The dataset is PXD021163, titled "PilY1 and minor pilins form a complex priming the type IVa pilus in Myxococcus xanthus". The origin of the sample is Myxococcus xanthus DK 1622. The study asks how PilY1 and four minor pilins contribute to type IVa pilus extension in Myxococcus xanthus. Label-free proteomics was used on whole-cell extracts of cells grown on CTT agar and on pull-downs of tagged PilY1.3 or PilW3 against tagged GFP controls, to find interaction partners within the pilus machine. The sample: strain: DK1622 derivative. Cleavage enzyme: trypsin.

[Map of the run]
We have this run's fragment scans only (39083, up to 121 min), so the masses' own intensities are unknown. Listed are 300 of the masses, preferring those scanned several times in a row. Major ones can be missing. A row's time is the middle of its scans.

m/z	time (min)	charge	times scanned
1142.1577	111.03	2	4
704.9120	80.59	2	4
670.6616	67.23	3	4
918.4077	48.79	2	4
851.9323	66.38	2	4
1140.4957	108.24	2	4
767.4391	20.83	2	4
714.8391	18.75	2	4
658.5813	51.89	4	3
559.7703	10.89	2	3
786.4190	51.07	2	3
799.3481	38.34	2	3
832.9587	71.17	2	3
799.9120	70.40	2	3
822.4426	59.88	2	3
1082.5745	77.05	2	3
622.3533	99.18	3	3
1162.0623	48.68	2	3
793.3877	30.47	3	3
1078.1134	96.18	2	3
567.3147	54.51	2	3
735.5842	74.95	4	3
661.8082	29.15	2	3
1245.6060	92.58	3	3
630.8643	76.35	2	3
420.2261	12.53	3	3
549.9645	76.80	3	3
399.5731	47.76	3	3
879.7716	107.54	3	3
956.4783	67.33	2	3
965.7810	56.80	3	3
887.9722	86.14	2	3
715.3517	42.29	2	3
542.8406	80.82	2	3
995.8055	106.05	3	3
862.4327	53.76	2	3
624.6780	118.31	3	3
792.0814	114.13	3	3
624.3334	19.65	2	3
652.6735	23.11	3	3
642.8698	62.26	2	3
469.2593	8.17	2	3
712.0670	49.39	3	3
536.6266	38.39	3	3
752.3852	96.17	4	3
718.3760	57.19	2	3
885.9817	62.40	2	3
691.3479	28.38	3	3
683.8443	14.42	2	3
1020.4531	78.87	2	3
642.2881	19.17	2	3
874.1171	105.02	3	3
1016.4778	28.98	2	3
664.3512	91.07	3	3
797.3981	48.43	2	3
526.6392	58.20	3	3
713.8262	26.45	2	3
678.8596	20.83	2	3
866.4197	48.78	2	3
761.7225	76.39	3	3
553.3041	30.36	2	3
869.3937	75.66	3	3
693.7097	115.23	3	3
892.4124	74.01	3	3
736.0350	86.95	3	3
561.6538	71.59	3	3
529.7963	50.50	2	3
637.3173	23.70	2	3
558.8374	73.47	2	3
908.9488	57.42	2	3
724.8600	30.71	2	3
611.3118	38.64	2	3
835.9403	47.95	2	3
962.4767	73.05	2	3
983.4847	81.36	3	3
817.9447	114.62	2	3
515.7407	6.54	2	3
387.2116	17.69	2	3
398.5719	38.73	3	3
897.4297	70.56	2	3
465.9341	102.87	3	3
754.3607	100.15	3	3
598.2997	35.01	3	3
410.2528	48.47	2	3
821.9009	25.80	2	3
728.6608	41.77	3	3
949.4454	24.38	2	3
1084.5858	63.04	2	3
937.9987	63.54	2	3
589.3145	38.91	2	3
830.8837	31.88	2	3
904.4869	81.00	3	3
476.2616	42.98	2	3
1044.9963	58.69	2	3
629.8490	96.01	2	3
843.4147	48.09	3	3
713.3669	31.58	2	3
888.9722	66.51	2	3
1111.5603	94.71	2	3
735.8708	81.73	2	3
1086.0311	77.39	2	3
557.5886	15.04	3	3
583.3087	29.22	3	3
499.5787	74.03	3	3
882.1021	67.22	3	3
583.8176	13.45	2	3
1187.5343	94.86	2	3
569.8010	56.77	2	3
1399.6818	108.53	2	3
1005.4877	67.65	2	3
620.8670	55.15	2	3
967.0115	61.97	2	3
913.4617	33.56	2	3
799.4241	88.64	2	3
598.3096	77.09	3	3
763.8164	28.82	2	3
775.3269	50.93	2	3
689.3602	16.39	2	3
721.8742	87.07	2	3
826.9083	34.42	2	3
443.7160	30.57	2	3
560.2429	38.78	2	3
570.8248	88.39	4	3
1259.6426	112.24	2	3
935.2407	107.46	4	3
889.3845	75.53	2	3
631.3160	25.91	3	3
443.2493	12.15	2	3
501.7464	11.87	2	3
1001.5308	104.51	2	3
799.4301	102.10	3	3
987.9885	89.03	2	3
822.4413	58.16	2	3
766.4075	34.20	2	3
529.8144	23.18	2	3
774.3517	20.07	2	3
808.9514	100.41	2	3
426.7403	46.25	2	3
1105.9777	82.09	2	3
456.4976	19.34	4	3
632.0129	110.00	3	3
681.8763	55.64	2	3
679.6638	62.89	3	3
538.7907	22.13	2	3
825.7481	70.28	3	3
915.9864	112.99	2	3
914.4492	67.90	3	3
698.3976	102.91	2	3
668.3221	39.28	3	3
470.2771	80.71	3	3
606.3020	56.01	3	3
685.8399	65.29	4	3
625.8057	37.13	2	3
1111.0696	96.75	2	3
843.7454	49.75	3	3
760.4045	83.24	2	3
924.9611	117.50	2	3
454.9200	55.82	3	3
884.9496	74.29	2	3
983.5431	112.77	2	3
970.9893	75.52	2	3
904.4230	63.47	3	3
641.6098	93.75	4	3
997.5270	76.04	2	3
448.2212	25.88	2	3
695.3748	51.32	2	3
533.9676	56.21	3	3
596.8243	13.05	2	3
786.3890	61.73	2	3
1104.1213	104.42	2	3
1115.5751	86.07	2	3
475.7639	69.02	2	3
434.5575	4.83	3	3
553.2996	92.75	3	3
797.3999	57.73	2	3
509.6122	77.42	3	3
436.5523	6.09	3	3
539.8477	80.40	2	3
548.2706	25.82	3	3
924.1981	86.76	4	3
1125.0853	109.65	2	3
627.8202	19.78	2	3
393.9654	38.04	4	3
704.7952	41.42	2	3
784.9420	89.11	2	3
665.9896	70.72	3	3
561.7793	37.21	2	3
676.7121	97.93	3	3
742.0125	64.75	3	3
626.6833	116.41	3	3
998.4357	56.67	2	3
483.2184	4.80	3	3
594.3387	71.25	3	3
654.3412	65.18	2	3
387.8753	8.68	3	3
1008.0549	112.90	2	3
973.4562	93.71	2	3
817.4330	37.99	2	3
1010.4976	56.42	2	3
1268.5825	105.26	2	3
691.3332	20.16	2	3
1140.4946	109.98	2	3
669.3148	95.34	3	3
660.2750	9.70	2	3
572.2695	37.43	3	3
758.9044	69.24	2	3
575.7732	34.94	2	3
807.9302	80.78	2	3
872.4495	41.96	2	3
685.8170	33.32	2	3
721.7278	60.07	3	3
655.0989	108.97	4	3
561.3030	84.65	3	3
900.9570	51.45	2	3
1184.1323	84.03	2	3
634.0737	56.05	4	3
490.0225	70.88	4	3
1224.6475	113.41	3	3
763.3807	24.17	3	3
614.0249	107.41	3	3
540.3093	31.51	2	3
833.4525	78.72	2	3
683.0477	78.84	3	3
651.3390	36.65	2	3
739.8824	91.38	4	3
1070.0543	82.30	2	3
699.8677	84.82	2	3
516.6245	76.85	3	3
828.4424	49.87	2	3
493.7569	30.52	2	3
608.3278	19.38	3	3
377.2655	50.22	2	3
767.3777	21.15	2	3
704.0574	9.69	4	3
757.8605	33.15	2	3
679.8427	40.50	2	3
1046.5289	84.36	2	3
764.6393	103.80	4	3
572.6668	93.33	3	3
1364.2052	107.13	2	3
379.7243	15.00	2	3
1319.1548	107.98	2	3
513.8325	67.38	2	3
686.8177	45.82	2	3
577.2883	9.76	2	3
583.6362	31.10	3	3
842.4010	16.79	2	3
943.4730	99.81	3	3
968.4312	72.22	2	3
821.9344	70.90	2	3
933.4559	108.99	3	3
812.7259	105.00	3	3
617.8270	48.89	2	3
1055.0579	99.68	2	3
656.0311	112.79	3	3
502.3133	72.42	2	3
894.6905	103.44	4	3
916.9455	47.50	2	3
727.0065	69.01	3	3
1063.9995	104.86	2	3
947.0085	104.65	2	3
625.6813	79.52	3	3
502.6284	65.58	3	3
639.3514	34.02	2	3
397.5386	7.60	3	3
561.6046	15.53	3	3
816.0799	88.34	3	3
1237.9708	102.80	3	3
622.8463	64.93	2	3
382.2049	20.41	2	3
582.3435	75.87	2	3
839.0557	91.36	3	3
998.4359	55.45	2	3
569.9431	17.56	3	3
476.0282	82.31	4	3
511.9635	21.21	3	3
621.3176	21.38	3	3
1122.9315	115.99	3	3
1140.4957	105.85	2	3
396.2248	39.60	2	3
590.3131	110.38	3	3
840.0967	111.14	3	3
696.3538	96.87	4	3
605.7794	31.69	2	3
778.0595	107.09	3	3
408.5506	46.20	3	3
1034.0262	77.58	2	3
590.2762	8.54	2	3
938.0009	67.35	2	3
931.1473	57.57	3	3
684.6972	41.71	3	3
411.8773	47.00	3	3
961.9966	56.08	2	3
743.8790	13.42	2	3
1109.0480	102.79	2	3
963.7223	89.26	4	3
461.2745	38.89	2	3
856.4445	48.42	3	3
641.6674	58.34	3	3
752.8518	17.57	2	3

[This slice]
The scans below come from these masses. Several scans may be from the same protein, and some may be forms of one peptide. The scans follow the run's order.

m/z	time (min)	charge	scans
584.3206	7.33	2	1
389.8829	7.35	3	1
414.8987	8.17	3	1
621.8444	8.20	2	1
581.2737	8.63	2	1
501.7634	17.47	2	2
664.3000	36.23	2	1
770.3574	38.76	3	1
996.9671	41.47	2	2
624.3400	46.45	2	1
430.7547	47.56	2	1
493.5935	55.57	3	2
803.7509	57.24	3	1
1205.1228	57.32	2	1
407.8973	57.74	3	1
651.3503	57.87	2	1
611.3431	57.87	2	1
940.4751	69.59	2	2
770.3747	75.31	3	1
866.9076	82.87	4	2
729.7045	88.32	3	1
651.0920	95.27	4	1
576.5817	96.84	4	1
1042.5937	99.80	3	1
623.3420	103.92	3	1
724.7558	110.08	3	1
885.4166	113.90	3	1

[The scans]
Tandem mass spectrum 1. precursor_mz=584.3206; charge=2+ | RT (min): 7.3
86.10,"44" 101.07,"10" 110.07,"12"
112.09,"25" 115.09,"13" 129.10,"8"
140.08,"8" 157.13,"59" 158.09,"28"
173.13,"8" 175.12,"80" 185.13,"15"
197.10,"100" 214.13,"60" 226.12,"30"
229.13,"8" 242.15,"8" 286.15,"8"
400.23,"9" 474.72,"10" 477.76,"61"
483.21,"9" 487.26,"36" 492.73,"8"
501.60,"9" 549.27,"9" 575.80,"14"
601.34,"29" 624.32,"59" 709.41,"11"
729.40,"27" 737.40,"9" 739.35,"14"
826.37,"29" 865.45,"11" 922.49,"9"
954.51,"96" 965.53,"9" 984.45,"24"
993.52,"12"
Peak annotations:
175.12  y1
601.34  y6
729.40  y7
954.51  y9
477.76  y9++
214.13  b2
624.32  b6
737.40  b7
922.49  b9
993.52  b10
158.09  y1-NH3
229.13  y2-NH3
286.15  y3-NH3
197.10  b2-NH3
709.41  a7
965.53  a10
575.80  p-NH3++
226.12  int(PQ)
242.15  int(LQ)
86.10  immonium L/I
101.07  immonium Q
112.09  immonium R-NH3
Proposed peptides:
1) GRPQQGLQGAR	confident, 99%
From: Response regulator (MXAN_0460, Q1DF43)

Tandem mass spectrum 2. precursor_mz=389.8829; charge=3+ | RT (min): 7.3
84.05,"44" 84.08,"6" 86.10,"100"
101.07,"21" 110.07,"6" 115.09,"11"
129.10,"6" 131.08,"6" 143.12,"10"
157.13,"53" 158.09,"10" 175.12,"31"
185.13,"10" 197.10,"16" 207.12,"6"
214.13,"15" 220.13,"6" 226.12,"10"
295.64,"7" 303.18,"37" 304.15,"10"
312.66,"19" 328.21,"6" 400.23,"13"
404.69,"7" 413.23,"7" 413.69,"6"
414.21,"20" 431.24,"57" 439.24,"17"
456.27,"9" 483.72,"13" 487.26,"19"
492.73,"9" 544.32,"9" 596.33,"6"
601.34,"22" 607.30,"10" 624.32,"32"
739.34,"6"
Same neutral mass as scan 1, at another charge and at about the same time. The peaks in common include that scan's b2, b6, y1 and y6.
Peak annotations:
175.12  y1
303.18  y3
431.24  y4
544.32  y5
601.34  y6
214.13  b2
439.24  b4
220.13  b4++
624.32  b6
312.66  b6++
158.09  y1-NH3
413.23  y4-H2O
414.21  y4-NH3
197.10  b2-NH3
607.30  b6-NH3
304.15  b6-NH3++
596.33  a6
226.12  int(PQ)
84.05  immonium Q-NH3
86.10  immonium L/I
101.07  immonium Q
Proposed peptides:
1) GRPQQGLQGAR	confident, 99%
From: Response regulator (MXAN_0460, Q1DF43)

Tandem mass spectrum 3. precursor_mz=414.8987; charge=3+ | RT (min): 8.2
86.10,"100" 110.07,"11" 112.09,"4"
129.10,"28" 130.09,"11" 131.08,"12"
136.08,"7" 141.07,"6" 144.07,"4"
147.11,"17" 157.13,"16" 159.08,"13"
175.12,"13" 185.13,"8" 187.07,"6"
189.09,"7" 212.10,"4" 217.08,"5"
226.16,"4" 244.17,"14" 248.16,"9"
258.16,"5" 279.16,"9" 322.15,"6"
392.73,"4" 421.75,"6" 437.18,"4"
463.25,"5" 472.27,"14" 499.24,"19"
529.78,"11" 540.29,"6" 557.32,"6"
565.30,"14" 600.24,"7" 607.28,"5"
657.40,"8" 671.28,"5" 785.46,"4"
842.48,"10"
Peak annotations:
147.11  y1
248.16  y2
657.40  y6
785.46  y7
842.48  y8
421.75  y8++
472.27  y9++
529.78  y10++
565.30  y11++
185.13  b2
129.10  y1-H2O
130.09  y1-NH3
157.13  a2
131.08  int(TG-CO)
141.07  int(TG-H2O)
159.08  int(TG)
187.07  int(AD)
189.09  int(DT-CO)
217.08  int(DT)
86.10  immonium L/I
112.09  immonium R-NH3
Proposed peptides:
1) IADTGQGRPVTK	confident, 99%
From: G domain-containing protein (MXAN_6616, Q1CXY9)

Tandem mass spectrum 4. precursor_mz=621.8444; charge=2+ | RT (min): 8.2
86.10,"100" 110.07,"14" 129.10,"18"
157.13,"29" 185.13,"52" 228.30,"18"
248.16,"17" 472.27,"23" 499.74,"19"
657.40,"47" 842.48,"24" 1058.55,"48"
Same neutral mass as scan 3, in a different charge state and at about the same time. Recurring here: that scan's b2, y2, y6, y8 and y9++.
Peak annotations:
248.16  y2
657.40  y6
842.48  y8
472.27  y9++
1058.55  y10
185.13  b2
129.10  y1-H2O
157.13  a2
86.10  immonium L/I
Proposed peptides:
1) IADTGQGRPVTK	probable, 90%
From: G domain-containing protein (MXAN_6616, Q1CXY9)

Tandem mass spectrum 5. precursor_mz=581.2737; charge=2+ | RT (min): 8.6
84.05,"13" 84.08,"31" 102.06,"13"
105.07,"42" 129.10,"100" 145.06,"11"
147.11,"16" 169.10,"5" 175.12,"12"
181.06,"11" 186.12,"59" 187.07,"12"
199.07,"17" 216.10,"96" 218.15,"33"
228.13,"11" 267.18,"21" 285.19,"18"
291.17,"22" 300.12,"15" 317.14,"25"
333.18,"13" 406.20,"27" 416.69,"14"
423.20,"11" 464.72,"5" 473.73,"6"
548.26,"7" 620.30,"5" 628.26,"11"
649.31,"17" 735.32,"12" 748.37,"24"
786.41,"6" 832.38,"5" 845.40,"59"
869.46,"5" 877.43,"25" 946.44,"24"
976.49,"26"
Peak annotations:
147.11  y1
218.15  y2
333.18  y3
845.40  y8
423.20  y8++
946.44  y9
473.73  y9++
216.10  b2
317.14  b3
129.10  y1-H2O
464.72  y9-H2O++
199.07  b2-NH3
300.12  b3-NH3
84.05  immonium Q-NH3
84.08  immonium K-NH3
Proposed peptides:
1) SQTPSDNVDAK	confident, 99%
From: DifB protein (difB, Q1CXR1)
Probably mixed in: GKVEVTAADGSK, 2+, precursor 581.31. Ions: b2 186.12, b3 285.19, y3 291.17, y6 548.26, y7 649.31, y9 877.43, y10 976.49

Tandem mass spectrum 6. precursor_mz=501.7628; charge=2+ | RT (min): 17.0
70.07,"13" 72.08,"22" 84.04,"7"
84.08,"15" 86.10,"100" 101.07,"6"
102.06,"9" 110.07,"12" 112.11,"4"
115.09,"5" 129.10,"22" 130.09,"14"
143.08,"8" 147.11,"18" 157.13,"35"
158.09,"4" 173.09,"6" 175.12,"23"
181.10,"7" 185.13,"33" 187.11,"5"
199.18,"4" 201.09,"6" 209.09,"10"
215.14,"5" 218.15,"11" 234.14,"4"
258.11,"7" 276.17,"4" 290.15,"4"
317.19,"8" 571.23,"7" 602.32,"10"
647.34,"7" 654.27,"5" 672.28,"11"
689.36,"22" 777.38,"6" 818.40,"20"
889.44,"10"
Peak annotations:
175.12  y1
317.19  y3
602.32  y6
689.36  y7
818.40  y8
889.44  y9
185.13  b2
158.09  y1-NH3
157.13  a2
115.09  int(AA-CO)
143.08  int(AA)
173.09  int(AE-CO)
187.11  int(SV)
201.09  int(AE)
258.11  int(GEA)
72.08  immonium V
84.04  immonium E-H2O
86.10  immonium L/I
102.06  immonium E
Proposed peptides:
1) LAESVGEAAR	confident, 99%
From: DNA-binding protein (MXAN_6998, Q1CWW2)

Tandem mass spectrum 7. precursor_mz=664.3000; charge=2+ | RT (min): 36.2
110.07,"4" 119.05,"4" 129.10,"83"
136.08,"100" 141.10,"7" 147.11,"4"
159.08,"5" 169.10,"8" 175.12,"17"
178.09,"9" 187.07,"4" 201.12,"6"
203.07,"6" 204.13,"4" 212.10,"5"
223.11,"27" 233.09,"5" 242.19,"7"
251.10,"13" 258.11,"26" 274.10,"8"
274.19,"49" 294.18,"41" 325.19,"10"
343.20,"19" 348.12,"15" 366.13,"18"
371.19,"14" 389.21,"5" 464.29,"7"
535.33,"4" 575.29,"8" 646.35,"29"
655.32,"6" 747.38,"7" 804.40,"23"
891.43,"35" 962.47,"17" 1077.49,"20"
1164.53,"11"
Peak annotations:
175.12  y1
274.19  y2
389.21  y3
575.29  y4
747.38  y6
804.40  y7
891.43  y8
962.47  y9
1077.49  y10
1164.53  y11
251.10  b2
366.13  b3
233.09  b2-H2O
348.12  b3-H2O
223.11  a2
159.08  int(AS)
187.07  int(DA)
203.07  int(SD)
274.10  int(SDA)
136.08  immonium Y
Proposed peptides:
1) YSDASGTAWDVR	confident, 99%
From: Lipoprotein (MXAN_1426, Q1DCE0)

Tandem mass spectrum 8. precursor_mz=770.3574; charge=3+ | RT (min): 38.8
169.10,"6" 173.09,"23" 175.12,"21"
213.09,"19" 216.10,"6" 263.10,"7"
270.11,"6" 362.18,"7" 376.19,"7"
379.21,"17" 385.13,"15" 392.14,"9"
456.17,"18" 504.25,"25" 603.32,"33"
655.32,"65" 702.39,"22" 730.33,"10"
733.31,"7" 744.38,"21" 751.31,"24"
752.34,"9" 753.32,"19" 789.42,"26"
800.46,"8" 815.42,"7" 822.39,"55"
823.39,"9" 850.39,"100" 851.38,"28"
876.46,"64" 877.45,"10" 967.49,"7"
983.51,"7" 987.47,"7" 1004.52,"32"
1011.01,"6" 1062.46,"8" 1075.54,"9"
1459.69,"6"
Peak annotations:
175.12  y1
376.19  y4
504.25  y5
603.32  y6
702.39  y7
789.42  y8
876.46  y9
1004.52  y10
1075.54  y11
1459.69  y15
730.33  y15++
823.39  y17++
751.31  b6
850.39  b7
1062.46  b9
987.47  y10-NH3
733.31  b6-H2O
822.39  a7
213.09  int(PD)
216.10  int(QS)
270.11  int(PDG)
385.13  int(PDGN[Deamidated])
456.17  int(PDGN[Deamidated]A)
Proposed peptides:
1) C[Carbamidomethyl]RFEASVPDGN[Deamidated]AQSSVVQSGGR	probable, 95%
From: Lipoprotein (MXAN_1426, Q1DCE0)

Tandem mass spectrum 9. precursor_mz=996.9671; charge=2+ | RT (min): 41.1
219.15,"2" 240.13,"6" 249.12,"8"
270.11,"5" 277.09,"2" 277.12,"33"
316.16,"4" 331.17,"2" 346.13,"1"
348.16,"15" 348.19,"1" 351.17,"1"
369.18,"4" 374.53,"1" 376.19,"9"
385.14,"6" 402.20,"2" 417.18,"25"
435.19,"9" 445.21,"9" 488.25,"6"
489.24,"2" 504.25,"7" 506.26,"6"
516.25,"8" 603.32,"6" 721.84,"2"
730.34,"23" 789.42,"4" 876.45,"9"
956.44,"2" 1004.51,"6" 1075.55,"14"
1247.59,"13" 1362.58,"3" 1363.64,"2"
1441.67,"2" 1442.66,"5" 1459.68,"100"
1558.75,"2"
Against scan 8, this peptide measures about 316.13 Da lighter. Shared peaks include that scan's y5, y6, y8, y9, y10, y11, y15 and y15++. Moved by the same mass: that scan's b6 to 435.19 (b4 here).
Peak annotations:
376.19  y4
504.25  y5
603.32  y6
789.42  y8
876.45  y9
1004.51  y10
1075.55  y11
1247.59  y13
1459.68  y15
730.34  y15++
1558.75  y16
277.12  b2
348.16  b3
435.19  b4
1441.67  y15-H2O
1442.66  y15-NH3
417.18  b4-H2O
516.25  b5-H2O
249.12  a2
270.11  int(PDG)
369.18  int(VPDG)
385.14  int(PDGN[Deamidated])
402.20  int(QSSV)
Proposed peptides:
1) FEASVPDGN[Deamidated]AQSSVVQSGGR	confident, 98%
From: Lipoprotein (MXAN_1426, Q1DCE0)

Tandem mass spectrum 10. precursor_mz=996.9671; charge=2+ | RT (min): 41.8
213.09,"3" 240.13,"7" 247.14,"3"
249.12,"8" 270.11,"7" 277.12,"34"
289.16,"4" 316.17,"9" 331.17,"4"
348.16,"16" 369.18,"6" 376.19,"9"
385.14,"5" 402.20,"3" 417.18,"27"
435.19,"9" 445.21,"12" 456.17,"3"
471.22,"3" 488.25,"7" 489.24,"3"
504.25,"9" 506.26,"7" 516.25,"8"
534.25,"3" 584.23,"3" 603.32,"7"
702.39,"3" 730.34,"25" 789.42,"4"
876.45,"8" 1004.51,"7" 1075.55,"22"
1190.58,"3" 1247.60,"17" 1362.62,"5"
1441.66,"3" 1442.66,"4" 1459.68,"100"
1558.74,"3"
Same precursor as scan 9. Shared peaks include scan 9's y8, y9, y10, y11, y13, y15, y15++ and y16.
Peak annotations:
289.16  y3
376.19  y4
504.25  y5
603.32  y6
702.39  y7
789.42  y8
876.45  y9
1004.51  y10
1075.55  y11
1190.58  y12
1247.60  y13
1362.62  y14
1459.68  y15
730.34  y15++
1558.74  y16
277.12  b2
348.16  b3
435.19  b4
534.25  b5
1441.66  y15-H2O
1442.66  y15-NH3
417.18  b4-H2O
516.25  b5-H2O
249.12  a2
506.26  a5
213.09  int(PD)
270.11  int(PDG)
369.18  int(VPDG)
385.14  int(PDGN[Deamidated])
402.20  int(QSSV)
456.17  int(PDGN[Deamidated]A)
584.23  int(PDGN[Deamidated]AQ)
Proposed peptides:
1) FEASVPDGN[Deamidated]AQSSVVQSGGR	confident, 99%
From: Lipoprotein (MXAN_1426, Q1DCE0)

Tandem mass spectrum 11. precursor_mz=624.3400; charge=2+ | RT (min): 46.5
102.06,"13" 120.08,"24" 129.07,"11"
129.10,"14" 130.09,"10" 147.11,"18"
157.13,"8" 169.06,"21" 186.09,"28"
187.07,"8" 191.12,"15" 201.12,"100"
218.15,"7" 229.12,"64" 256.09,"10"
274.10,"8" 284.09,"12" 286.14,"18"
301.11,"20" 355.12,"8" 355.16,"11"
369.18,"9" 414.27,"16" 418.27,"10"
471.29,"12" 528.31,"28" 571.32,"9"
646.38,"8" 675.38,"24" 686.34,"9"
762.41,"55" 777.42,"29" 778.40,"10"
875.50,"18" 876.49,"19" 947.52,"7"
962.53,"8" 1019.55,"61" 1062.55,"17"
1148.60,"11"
Peak annotations:
147.11  y1
414.27  y4
471.29  y5
528.31  y6
675.38  y7
762.41  y8
875.50  y9
962.53  y10
1019.55  y11
1148.60  y12
229.12  b2
286.14  b3
129.10  y1-H2O
130.09  y1-NH3
355.16  b4-H2O
201.12  a2
169.06  int(EG-H2O)
187.07  int(EG)
256.09  int(EGS-H2O)
274.10  int(EGS)
102.06  immonium E
120.08  immonium F
Proposed peptides:
1) VEGSLSFGGPAVK	probable, 90%
From: Lipoprotein (MXAN_1426, Q1DCE0)
Probably mixed in: GQDAVMEVSLAK, 2+, precursor 624.32. Ions: b2 186.09, y2 218.15, b3 301.11, y4 418.27, y6 646.38, y7 777.42, y8 876.49, y9 947.52, y10 1062.55

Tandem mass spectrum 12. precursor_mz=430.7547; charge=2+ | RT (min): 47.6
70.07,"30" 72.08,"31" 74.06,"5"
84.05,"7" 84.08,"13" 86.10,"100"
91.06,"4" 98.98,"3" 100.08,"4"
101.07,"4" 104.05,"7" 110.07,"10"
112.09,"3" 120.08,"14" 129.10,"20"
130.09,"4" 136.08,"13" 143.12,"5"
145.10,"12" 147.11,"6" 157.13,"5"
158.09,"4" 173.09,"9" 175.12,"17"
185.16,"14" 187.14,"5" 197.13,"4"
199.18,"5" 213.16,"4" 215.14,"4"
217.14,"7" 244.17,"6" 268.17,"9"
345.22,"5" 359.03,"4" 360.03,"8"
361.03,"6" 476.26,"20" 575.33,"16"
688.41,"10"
Peak annotations:
175.12  y1
345.22  y3
476.26  y4
575.33  y5
688.41  y6
173.09  b2
158.09  y1-NH3
268.17  b3-H2O
145.10  a2
185.16  int(LV-CO)
187.14  int(TL-CO)
197.13  int(TL-H2O)
213.16  int(LV)
215.14  int(TL)
72.08  immonium V
74.06  immonium T
86.10  immonium L/I
104.05  immonium M
112.09  immonium R-NH3
Proposed peptides:
1) ATLVMLGR	confident, 99%
From: histidine kinase (MXAN_6866, Q1CX90)

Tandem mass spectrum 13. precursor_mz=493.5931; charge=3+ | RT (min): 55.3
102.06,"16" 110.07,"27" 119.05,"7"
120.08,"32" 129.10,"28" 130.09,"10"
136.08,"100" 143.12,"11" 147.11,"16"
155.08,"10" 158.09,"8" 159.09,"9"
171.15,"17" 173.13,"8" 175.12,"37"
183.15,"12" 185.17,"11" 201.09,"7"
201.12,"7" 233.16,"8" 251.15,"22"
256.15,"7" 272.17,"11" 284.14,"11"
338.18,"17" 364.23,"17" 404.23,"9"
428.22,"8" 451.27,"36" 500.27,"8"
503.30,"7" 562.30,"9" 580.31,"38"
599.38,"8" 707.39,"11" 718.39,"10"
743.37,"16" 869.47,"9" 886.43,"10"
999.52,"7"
Peak annotations:
175.12  y1
338.18  y2
451.27  y3
580.31  y4
743.37  y5
251.15  b2
364.23  b3
158.09  y1-NH3
562.30  y4-H2O
718.39  b7-H2O
102.06  immonium E
110.07  immonium H
136.08  immonium Y
Proposed peptides:
1) LHLVDGTYELYR	confident, 99%
From: 5'-3' exonuclease family protein (MXAN_0335, Q1DFG4)

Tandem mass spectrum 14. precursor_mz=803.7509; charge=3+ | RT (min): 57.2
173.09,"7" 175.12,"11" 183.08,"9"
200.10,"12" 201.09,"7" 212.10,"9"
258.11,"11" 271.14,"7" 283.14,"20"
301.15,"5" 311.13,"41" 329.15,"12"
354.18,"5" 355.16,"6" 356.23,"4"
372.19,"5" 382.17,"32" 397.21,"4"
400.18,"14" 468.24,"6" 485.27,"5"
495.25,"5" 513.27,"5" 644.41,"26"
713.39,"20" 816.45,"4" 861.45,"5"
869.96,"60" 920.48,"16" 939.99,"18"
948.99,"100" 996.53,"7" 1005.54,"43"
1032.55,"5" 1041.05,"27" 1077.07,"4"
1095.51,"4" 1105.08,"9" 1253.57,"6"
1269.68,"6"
Peak annotations:
175.12  y1
644.41  y6
816.45  y8
1269.68  y12
713.39  y13++
869.96  y16++
920.48  y17++
948.99  y18++
1005.54  y19++
1041.05  y20++
1105.08  y22++
201.09  b2
258.11  b3
329.15  b4
400.18  b5
513.27  b6
861.45  y16-NH3++
939.99  y18-H2O++
996.53  y19-H2O++
1032.55  y20-NH3++
183.08  b2-H2O
311.13  b4-H2O
382.17  b5-H2O
495.25  b6-H2O
173.09  a2
301.15  a4
372.19  a5
485.27  a6
200.10  int(AGA)
271.14  int(AGAA)
Proposed peptides:
1) EAGAALGTPTDRPEVQGDGVLSIR	confident, 99%
From: Lipoprotein (MXAN_1426, Q1DCE0)

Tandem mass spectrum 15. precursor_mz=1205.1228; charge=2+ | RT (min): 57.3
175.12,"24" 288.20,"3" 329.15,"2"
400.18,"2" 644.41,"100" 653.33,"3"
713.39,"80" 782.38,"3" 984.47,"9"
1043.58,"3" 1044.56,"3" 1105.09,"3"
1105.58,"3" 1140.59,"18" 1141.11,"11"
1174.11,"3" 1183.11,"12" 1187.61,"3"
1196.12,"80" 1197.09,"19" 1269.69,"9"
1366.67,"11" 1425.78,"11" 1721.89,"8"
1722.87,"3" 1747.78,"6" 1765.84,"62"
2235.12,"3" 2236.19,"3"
Same neutral mass as scan 14, in a different charge state and at about the same time. The peaks in common include scan 14's b4, b5, y1, y6, y12, y13++ and y22++.
Peak annotations:
175.12  y1
288.20  y2
644.41  y6
1043.58  y10
1269.69  y12
1425.78  y13
713.39  y13++
1105.09  y22++
1140.59  y23++
329.15  b4
400.18  b5
984.47  b11
1366.67  b14
1765.84  b18
2235.12  b23
1721.89  y16-NH3
653.33  b8-H2O
1196.12  p-H2O++
Proposed peptides:
1) EAGAALGTPTDRPEVQGDGVLSIR	probable, 90%
From: Lipoprotein (MXAN_1426, Q1DCE0)

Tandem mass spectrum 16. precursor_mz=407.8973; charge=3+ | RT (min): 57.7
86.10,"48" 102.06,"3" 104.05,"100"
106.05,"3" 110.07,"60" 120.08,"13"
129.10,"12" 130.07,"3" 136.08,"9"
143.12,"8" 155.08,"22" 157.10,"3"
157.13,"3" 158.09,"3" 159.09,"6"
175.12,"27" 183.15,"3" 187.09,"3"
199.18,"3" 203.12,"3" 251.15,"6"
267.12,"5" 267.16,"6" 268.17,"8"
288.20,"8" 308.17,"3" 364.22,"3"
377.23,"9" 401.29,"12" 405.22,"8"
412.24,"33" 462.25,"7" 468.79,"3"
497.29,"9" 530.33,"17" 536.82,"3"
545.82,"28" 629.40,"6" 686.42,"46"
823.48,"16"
Peak annotations:
175.12  y1
288.20  y2
401.29  y3
530.33  y4
629.40  y5
686.42  y6
823.48  y7
412.24  y7++
468.79  y8++
497.29  y9++
545.82  y10++
364.22  y10+++
158.09  y1-NH3
536.82  y10-H2O++
129.10  int(GV-CO)
155.08  int(PG)
157.10  int(GV)
251.15  int(LH)
268.17  int(PGL)
308.17  int(GLH)
405.22  int(PGLH)
462.25  int(PGLHG)
86.10  immonium L/I
102.06  immonium E
104.05  immonium M
110.07  immonium H
Proposed peptides:
1) MPGLHGVELLR	confident, 99%
From: Response regulator (MXAN_0460, Q1DF43)

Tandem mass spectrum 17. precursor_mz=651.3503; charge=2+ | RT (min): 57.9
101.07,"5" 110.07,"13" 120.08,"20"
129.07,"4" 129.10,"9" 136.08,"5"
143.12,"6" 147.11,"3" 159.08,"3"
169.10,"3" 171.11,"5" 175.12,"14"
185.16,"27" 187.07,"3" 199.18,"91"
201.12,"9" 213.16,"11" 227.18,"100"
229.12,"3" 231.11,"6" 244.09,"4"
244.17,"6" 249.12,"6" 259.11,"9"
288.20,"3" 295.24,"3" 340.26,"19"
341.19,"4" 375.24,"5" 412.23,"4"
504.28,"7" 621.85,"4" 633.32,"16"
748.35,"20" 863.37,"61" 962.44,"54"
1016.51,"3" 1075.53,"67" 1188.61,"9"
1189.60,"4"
Peak annotations:
175.12  y1
288.20  y2
375.24  y3
504.28  y4
633.32  y5
748.35  y6
863.37  y7
962.44  y8
1075.53  y9
1188.61  y10
227.18  b2
340.26  b3
199.18  a2
185.16  int(LV-CO)
201.12  int(SL)
213.16  int(LV)
Proposed peptides:
1) ILLVDDEESLR	confident, 99%
From: Response regulator (MXAN_0460, Q1DF43)

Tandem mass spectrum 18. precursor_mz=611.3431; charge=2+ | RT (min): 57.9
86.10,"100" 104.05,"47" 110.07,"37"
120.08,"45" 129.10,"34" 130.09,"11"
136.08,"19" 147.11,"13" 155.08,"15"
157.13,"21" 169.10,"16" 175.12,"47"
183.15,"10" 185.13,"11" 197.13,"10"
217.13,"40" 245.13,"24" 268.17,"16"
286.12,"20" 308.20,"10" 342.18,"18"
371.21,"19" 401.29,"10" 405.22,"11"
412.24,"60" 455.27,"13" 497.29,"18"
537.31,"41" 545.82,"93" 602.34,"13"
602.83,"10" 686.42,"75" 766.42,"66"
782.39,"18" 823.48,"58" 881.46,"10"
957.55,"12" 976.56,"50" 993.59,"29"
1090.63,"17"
Same neutral mass as scan 16, in a different charge state and at about the same time. The peaks in common include scan 16's y1, y3, y6, y7, y7++, y9++ and y10++.
Peak annotations:
175.12  y1
401.29  y3
686.42  y6
823.48  y7
412.24  y7++
993.59  y9
497.29  y9++
1090.63  y10
545.82  y10++
286.12  b3
976.56  y9-NH3
537.31  y10-NH3++
602.34  p-H2O++
602.83  p-NH3++
155.08  int(PG)
268.17  int(PGL)
405.22  int(PGLH)
86.10  immonium L/I
104.05  immonium M
110.07  immonium H
Proposed peptides:
1) MPGLHGVELLR	confident, 99%
From: Response regulator (MXAN_0460, Q1DF43)

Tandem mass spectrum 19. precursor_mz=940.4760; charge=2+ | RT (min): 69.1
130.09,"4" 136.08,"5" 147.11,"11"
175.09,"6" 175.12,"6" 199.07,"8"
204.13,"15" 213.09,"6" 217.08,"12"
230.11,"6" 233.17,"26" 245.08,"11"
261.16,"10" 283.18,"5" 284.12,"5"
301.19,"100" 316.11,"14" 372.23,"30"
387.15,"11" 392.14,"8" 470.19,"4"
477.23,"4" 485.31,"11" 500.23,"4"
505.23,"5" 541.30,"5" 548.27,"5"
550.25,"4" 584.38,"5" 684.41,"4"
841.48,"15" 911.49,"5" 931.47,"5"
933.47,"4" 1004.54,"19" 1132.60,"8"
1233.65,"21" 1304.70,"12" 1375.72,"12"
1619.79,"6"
Peak annotations: no ion series assigned
Proposed peptides: unassigned

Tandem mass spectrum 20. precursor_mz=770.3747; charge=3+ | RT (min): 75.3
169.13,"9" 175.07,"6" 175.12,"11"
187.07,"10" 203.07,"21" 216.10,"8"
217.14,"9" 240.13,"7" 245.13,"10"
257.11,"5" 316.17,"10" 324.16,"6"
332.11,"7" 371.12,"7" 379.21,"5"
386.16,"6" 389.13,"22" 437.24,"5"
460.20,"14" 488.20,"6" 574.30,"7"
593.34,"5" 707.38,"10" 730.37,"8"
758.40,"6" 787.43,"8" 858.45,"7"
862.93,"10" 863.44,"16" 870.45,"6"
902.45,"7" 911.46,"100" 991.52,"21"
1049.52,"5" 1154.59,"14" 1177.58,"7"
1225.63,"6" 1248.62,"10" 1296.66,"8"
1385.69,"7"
Peak annotations:
175.12  y1
787.43  y7
902.45  y8
1049.52  y9
1177.58  y10
1248.62  y11
1385.69  y12
862.93  y15++
911.46  y16++
203.07  b2
332.11  b3
389.13  b4
488.20  b5
371.12  b4-H2O
175.07  a2
460.20  a5
187.07  int(EG)
324.16  int(PPE)
437.24  int(PPEL)
574.30  int(PPELH)
863.44  y15++ 13C
Proposed peptides:
1) SDEGVPPELHAQFDLAEEAVR	confident, 99%
From: 5'-3' exonuclease family protein (MXAN_0335, Q1DFG4)

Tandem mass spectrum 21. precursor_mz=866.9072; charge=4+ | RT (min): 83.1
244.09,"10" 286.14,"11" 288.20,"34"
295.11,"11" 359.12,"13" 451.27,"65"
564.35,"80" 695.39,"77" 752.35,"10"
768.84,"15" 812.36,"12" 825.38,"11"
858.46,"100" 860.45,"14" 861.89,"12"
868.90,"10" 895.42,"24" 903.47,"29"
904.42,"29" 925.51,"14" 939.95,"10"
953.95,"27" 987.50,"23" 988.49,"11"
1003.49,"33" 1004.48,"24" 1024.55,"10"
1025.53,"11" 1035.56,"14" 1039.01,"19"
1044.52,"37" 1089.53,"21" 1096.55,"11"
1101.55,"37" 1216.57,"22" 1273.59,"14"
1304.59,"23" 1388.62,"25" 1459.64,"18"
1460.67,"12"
Peak annotations: no ion series assigned
Proposed peptides: unidentified

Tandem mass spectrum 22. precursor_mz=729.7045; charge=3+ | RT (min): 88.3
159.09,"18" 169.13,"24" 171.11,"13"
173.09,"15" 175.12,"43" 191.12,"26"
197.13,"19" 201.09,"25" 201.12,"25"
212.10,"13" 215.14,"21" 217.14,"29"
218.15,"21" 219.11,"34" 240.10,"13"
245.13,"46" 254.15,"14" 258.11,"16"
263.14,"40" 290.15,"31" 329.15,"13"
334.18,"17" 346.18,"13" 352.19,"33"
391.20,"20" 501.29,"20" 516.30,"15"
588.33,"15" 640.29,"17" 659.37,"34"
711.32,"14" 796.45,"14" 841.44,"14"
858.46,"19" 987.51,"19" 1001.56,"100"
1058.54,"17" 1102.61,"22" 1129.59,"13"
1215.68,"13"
Peak annotations:
218.15  y2
588.33  y5
659.37  y6
858.46  y8
987.51  y9
1058.54  y10
1129.59  y11
219.11  b2
290.15  b3
391.20  b4
201.12  y2-NH3
841.44  y8-NH3
796.45  b9-H2O
191.12  a2
254.15  int(PVG)
329.15  int(AEQ)
Proposed peptides:
1) AFATPVGIGDEAAEQAAQELAK	probable, 90%
From: Uncharacterized protein (MXAN_6342, Q1CYQ6)

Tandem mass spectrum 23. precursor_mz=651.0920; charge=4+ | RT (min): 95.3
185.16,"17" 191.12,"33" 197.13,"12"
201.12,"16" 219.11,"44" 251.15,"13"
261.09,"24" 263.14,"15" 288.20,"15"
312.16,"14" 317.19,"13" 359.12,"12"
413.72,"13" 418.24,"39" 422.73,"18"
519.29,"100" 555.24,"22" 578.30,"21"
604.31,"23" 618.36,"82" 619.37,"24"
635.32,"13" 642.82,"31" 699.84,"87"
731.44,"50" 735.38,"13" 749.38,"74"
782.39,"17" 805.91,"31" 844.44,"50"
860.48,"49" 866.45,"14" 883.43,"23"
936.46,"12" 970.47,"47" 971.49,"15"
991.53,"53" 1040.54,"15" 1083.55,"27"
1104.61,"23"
Peak annotations:
317.19  y3
418.24  y4
519.29  y5
618.36  y6
731.44  y7
860.48  y8
991.53  y9
1104.61  y10
251.15  b2
844.44  b7
422.73  b7++
578.30  b10++
642.82  b11++
699.84  b12++
749.38  b13++
805.91  b14++
413.72  b7-H2O++
1083.55  b19-H2O++
197.13  int(PV)
201.12  int(VT)
261.09  int(ME)
312.16  int(PVD)
359.12  int(DEN)
555.24  int(PVDEN)
Proposed peptides:
1) HLHQVTQPVDENVLMELVTTAAR	confident, 99%
From: histidine kinase (MXAN_6866, Q1CX90)

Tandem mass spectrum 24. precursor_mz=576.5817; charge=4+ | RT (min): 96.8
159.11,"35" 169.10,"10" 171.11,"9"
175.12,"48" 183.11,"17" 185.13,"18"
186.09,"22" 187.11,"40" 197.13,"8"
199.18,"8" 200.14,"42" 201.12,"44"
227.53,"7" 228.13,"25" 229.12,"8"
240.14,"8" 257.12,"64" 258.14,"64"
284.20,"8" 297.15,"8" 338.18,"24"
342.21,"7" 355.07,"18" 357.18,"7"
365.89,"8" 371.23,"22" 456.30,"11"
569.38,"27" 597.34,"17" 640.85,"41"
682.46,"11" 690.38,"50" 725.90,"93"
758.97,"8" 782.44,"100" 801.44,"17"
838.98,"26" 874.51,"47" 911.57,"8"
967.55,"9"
Peak annotations:
175.12  y1
801.44  y6
597.34  y10++
640.85  y11++
690.38  y12++
725.90  y13++
782.44  y14++
838.98  y15++
874.51  y16++
967.55  y18++
257.12  b3
159.11  int(SV-CO)
169.10  int(SV-H2O)
171.11  int(VA)
183.11  int(LS-H2O)
185.13  int(AI)
186.09  int(AN)
187.11  int(SV)
197.13  int(VP)
200.14  int(NL-CO)
201.12  int(LS)
228.13  int(NL)
240.14  int(SVA-H2O)
258.14  int(SVA)
284.20  int(VAI)
371.23  int(LSVA)
Proposed peptides:
1) AANLSVAIIAVSGHVVPEMLRR	confident, 99%
From: Response regulator (MXAN_0460, Q1DF43)

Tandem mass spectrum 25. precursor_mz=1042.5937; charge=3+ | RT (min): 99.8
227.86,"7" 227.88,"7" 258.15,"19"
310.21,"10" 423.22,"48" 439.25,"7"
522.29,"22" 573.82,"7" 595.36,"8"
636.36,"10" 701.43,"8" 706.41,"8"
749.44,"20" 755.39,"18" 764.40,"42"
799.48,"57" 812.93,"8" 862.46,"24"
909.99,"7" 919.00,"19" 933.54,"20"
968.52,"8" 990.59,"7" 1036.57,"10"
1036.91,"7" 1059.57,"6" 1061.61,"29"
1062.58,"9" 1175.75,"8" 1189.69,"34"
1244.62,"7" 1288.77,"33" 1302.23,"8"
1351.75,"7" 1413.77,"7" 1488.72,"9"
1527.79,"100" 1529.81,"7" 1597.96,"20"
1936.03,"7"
Peak annotations: no ion series assigned
Proposed peptides: not identified

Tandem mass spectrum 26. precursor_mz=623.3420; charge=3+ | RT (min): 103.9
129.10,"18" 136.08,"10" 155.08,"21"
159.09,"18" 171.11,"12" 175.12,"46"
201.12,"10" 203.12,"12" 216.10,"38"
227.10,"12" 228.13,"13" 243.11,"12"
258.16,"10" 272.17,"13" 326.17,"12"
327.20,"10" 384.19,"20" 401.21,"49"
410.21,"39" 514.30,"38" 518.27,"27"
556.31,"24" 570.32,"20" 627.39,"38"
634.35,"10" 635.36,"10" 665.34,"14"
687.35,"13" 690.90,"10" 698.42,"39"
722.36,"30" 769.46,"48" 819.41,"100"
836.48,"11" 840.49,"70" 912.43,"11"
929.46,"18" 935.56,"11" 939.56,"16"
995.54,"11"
Peak annotations:
175.12  y1
401.21  y3
514.30  y4
627.39  y5
698.42  y6
769.46  y7
840.49  y8
939.56  y9
216.10  b2
556.31  b5
687.35  b6
929.46  b8
384.19  y3-NH3
912.43  b8-NH3
227.10  int(PE)
228.13  int(LN)
243.11  int(NQ)
327.20  int(AAAI)
Proposed peptides:
1) SQLNLMNQVAAAILPER	confident, 99%
From: DNA-binding protein (MXAN_6998, Q1CWW2)
Probably mixed in: LGLPEVGLGVIPGFGGTQR, 3+, precursor 623.02. Ions: b2 171.11, y5 518.27, y6 665.34, y7 722.36, y8 819.41, b9 836.48, b10 935.56

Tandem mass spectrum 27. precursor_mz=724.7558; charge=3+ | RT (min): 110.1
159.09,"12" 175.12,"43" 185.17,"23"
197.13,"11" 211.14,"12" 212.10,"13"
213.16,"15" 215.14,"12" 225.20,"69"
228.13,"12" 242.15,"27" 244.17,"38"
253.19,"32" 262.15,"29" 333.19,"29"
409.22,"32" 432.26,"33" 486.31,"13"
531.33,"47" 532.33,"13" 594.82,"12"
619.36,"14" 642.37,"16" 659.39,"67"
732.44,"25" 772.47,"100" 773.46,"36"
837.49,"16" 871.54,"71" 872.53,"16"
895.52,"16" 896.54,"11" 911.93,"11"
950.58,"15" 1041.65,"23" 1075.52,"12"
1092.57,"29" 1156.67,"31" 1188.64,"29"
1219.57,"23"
Peak annotations:
175.12  y1
262.15  y2
333.19  y3
432.26  y4
531.33  y5
659.39  y6
772.47  y7
871.54  y8
1041.65  y10
1156.67  y11
409.22  b4
619.36  b6
732.44  b7
1188.64  b12
594.82  b12++
185.17  int(LV-CO)
211.14  int(PL)
213.16  int(LV)
228.13  int(QV)
242.15  int(IQ)
Proposed peptides:
1) SIHAPLIQGVDGLVLQVVASR	confident, 99%
From: Oxidoreductase, Gfo/Idh/MocA family (MXAN_5552, Q1D0Y2)

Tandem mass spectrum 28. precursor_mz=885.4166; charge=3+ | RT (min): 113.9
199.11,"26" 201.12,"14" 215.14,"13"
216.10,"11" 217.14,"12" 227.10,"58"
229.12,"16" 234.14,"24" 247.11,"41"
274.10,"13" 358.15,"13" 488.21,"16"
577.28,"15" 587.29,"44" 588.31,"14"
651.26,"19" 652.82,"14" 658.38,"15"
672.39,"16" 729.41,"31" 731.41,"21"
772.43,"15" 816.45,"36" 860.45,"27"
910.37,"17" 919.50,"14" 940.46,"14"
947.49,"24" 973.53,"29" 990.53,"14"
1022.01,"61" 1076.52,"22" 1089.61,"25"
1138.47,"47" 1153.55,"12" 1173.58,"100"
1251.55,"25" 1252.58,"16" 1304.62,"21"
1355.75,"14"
Peak annotations:
234.14  y2
672.39  y6
729.41  y7
816.45  y8
947.49  y9
1076.52  y10
1173.58  y11
587.29  y11++
1304.62  y12
652.82  y12++
274.10  b3
651.26  b6
910.37  b8
1138.47  b10
1251.55  b11
215.14  y4-NH3++
199.11  int(PE-CO)
201.12  int(LD-CO)
227.10  int(PE)
229.12  int(LD)
358.15  int(MPE)
488.21  int(C[Carbamidomethyl]VLD)
Proposed peptides:
1) SGEYDVC[Carbamidomethyl]VLDLVMPEMSGPELVSK	confident, 99%
From: Response regulator (MXAN_0460, Q1DF43)
Probably mixed in: SRPPEVTGEEAVSQVVAFNAGLELR, 3+, precursor 885.80. Ions: y8 919.50, y9 990.53, y10 1089.61, b11 1153.55

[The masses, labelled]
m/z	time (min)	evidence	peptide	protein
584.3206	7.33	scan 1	GRPQQGLQGAR	Response regulator (Q1DF43)
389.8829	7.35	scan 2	GRPQQGLQGAR	Response regulator (Q1DF43)
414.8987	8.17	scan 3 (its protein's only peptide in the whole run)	IADTGQGRPVTK	G domain-containing protein (Q1CXY9) (rests on one peptide)
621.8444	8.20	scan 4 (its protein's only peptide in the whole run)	IADTGQGRPVTK	G domain-containing protein (Q1CXY9) (rests on one peptide)
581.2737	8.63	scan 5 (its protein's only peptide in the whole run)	SQTPSDNVDAK	difB (rests on one peptide)
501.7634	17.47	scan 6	LAESVGEAAR	DNA-binding protein (Q1CWW2)
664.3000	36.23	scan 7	YSDASGTAWDVR	Lipoprotein (Q1DCE0)
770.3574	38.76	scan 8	C[Carbamidomethyl]RFEASVPDGN[Deamidated]AQSSVVQSGGR	Lipoprotein (Q1DCE0)
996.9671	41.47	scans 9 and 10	FEASVPDGN[Deamidated]AQSSVVQSGGR	Lipoprotein (Q1DCE0)
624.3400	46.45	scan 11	VEGSLSFGGPAVK	Lipoprotein (Q1DCE0)
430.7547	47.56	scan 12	ATLVMLGR	histidine kinase (Q1CX90)
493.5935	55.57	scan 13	LHLVDGTYELYR	5'-3' exonuclease family protein (Q1DFG4)
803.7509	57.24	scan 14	EAGAALGTPTDRPEVQGDGVLSIR	Lipoprotein (Q1DCE0)
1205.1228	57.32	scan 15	EAGAALGTPTDRPEVQGDGVLSIR	Lipoprotein (Q1DCE0)
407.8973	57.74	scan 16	MPGLHGVELLR	Response regulator (Q1DF43)
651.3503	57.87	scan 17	ILLVDDEESLR	Response regulator (Q1DF43)
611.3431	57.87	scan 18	MPGLHGVELLR	Response regulator (Q1DF43)
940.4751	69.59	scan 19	unassigned	-
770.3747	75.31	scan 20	SDEGVPPELHAQFDLAEEAVR	5'-3' exonuclease family protein (Q1DFG4)
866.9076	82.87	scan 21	unassigned	-
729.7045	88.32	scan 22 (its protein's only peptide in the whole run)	AFATPVGIGDEAAEQAAQELAK	Uncharacterized protein (Q1CYQ6) (rests on one peptide)
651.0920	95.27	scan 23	HLHQVTQPVDENVLMELVTTAAR	histidine kinase (Q1CX90)
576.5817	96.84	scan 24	AANLSVAIIAVSGHVVPEMLRR	Response regulator (Q1DF43)
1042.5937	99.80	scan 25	unassigned	-
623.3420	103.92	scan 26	SQLNLMNQVAAAILPER	DNA-binding protein (Q1CWW2)
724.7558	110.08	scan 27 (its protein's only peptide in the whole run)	SIHAPLIQGVDGLVLQVVASR	Oxidoreductase, Gfo/Idh/MocA family (Q1D0Y2) (rests on one peptide)
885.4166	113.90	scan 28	SGEYDVC[Carbamidomethyl]VLDLVMPEMSGPELVSK	Response regulator (Q1DF43)

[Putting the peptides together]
- Scans 1, 2, 16, 17, 18, 24 and 28: 5 peptides of Response regulator (MXAN_0460, Q1DF43). These scans cover residues 12-22, 63-73, 169-192, 195-216 and 244-254 of its 255 residues.
- Scans 6 and 26: 2 peptides of DNA-binding protein (MXAN_6998, Q1CWW2). These scans cover residues 48-57 and 150-166 of its 166 residues.
- Scans 7, 8, 9, 10, 11, 14 and 15: 5 peptides of Lipoprotein (MXAN_1426, Q1DCE0). These scans cover residues 44-80, 85-106 and 193-204 of its 251 residues.
- Scans 12 and 23: 2 peptides of histidine kinase (MXAN_6866, Q1CX90). These scans cover residues 176-183 and 369-391 of its 672 residues.
- Scans 13 and 20: 2 peptides of 5'-3' exonuclease family protein (MXAN_0335, Q1DFG4). These scans cover residues 3-14 and 76-96 of its 294 residues.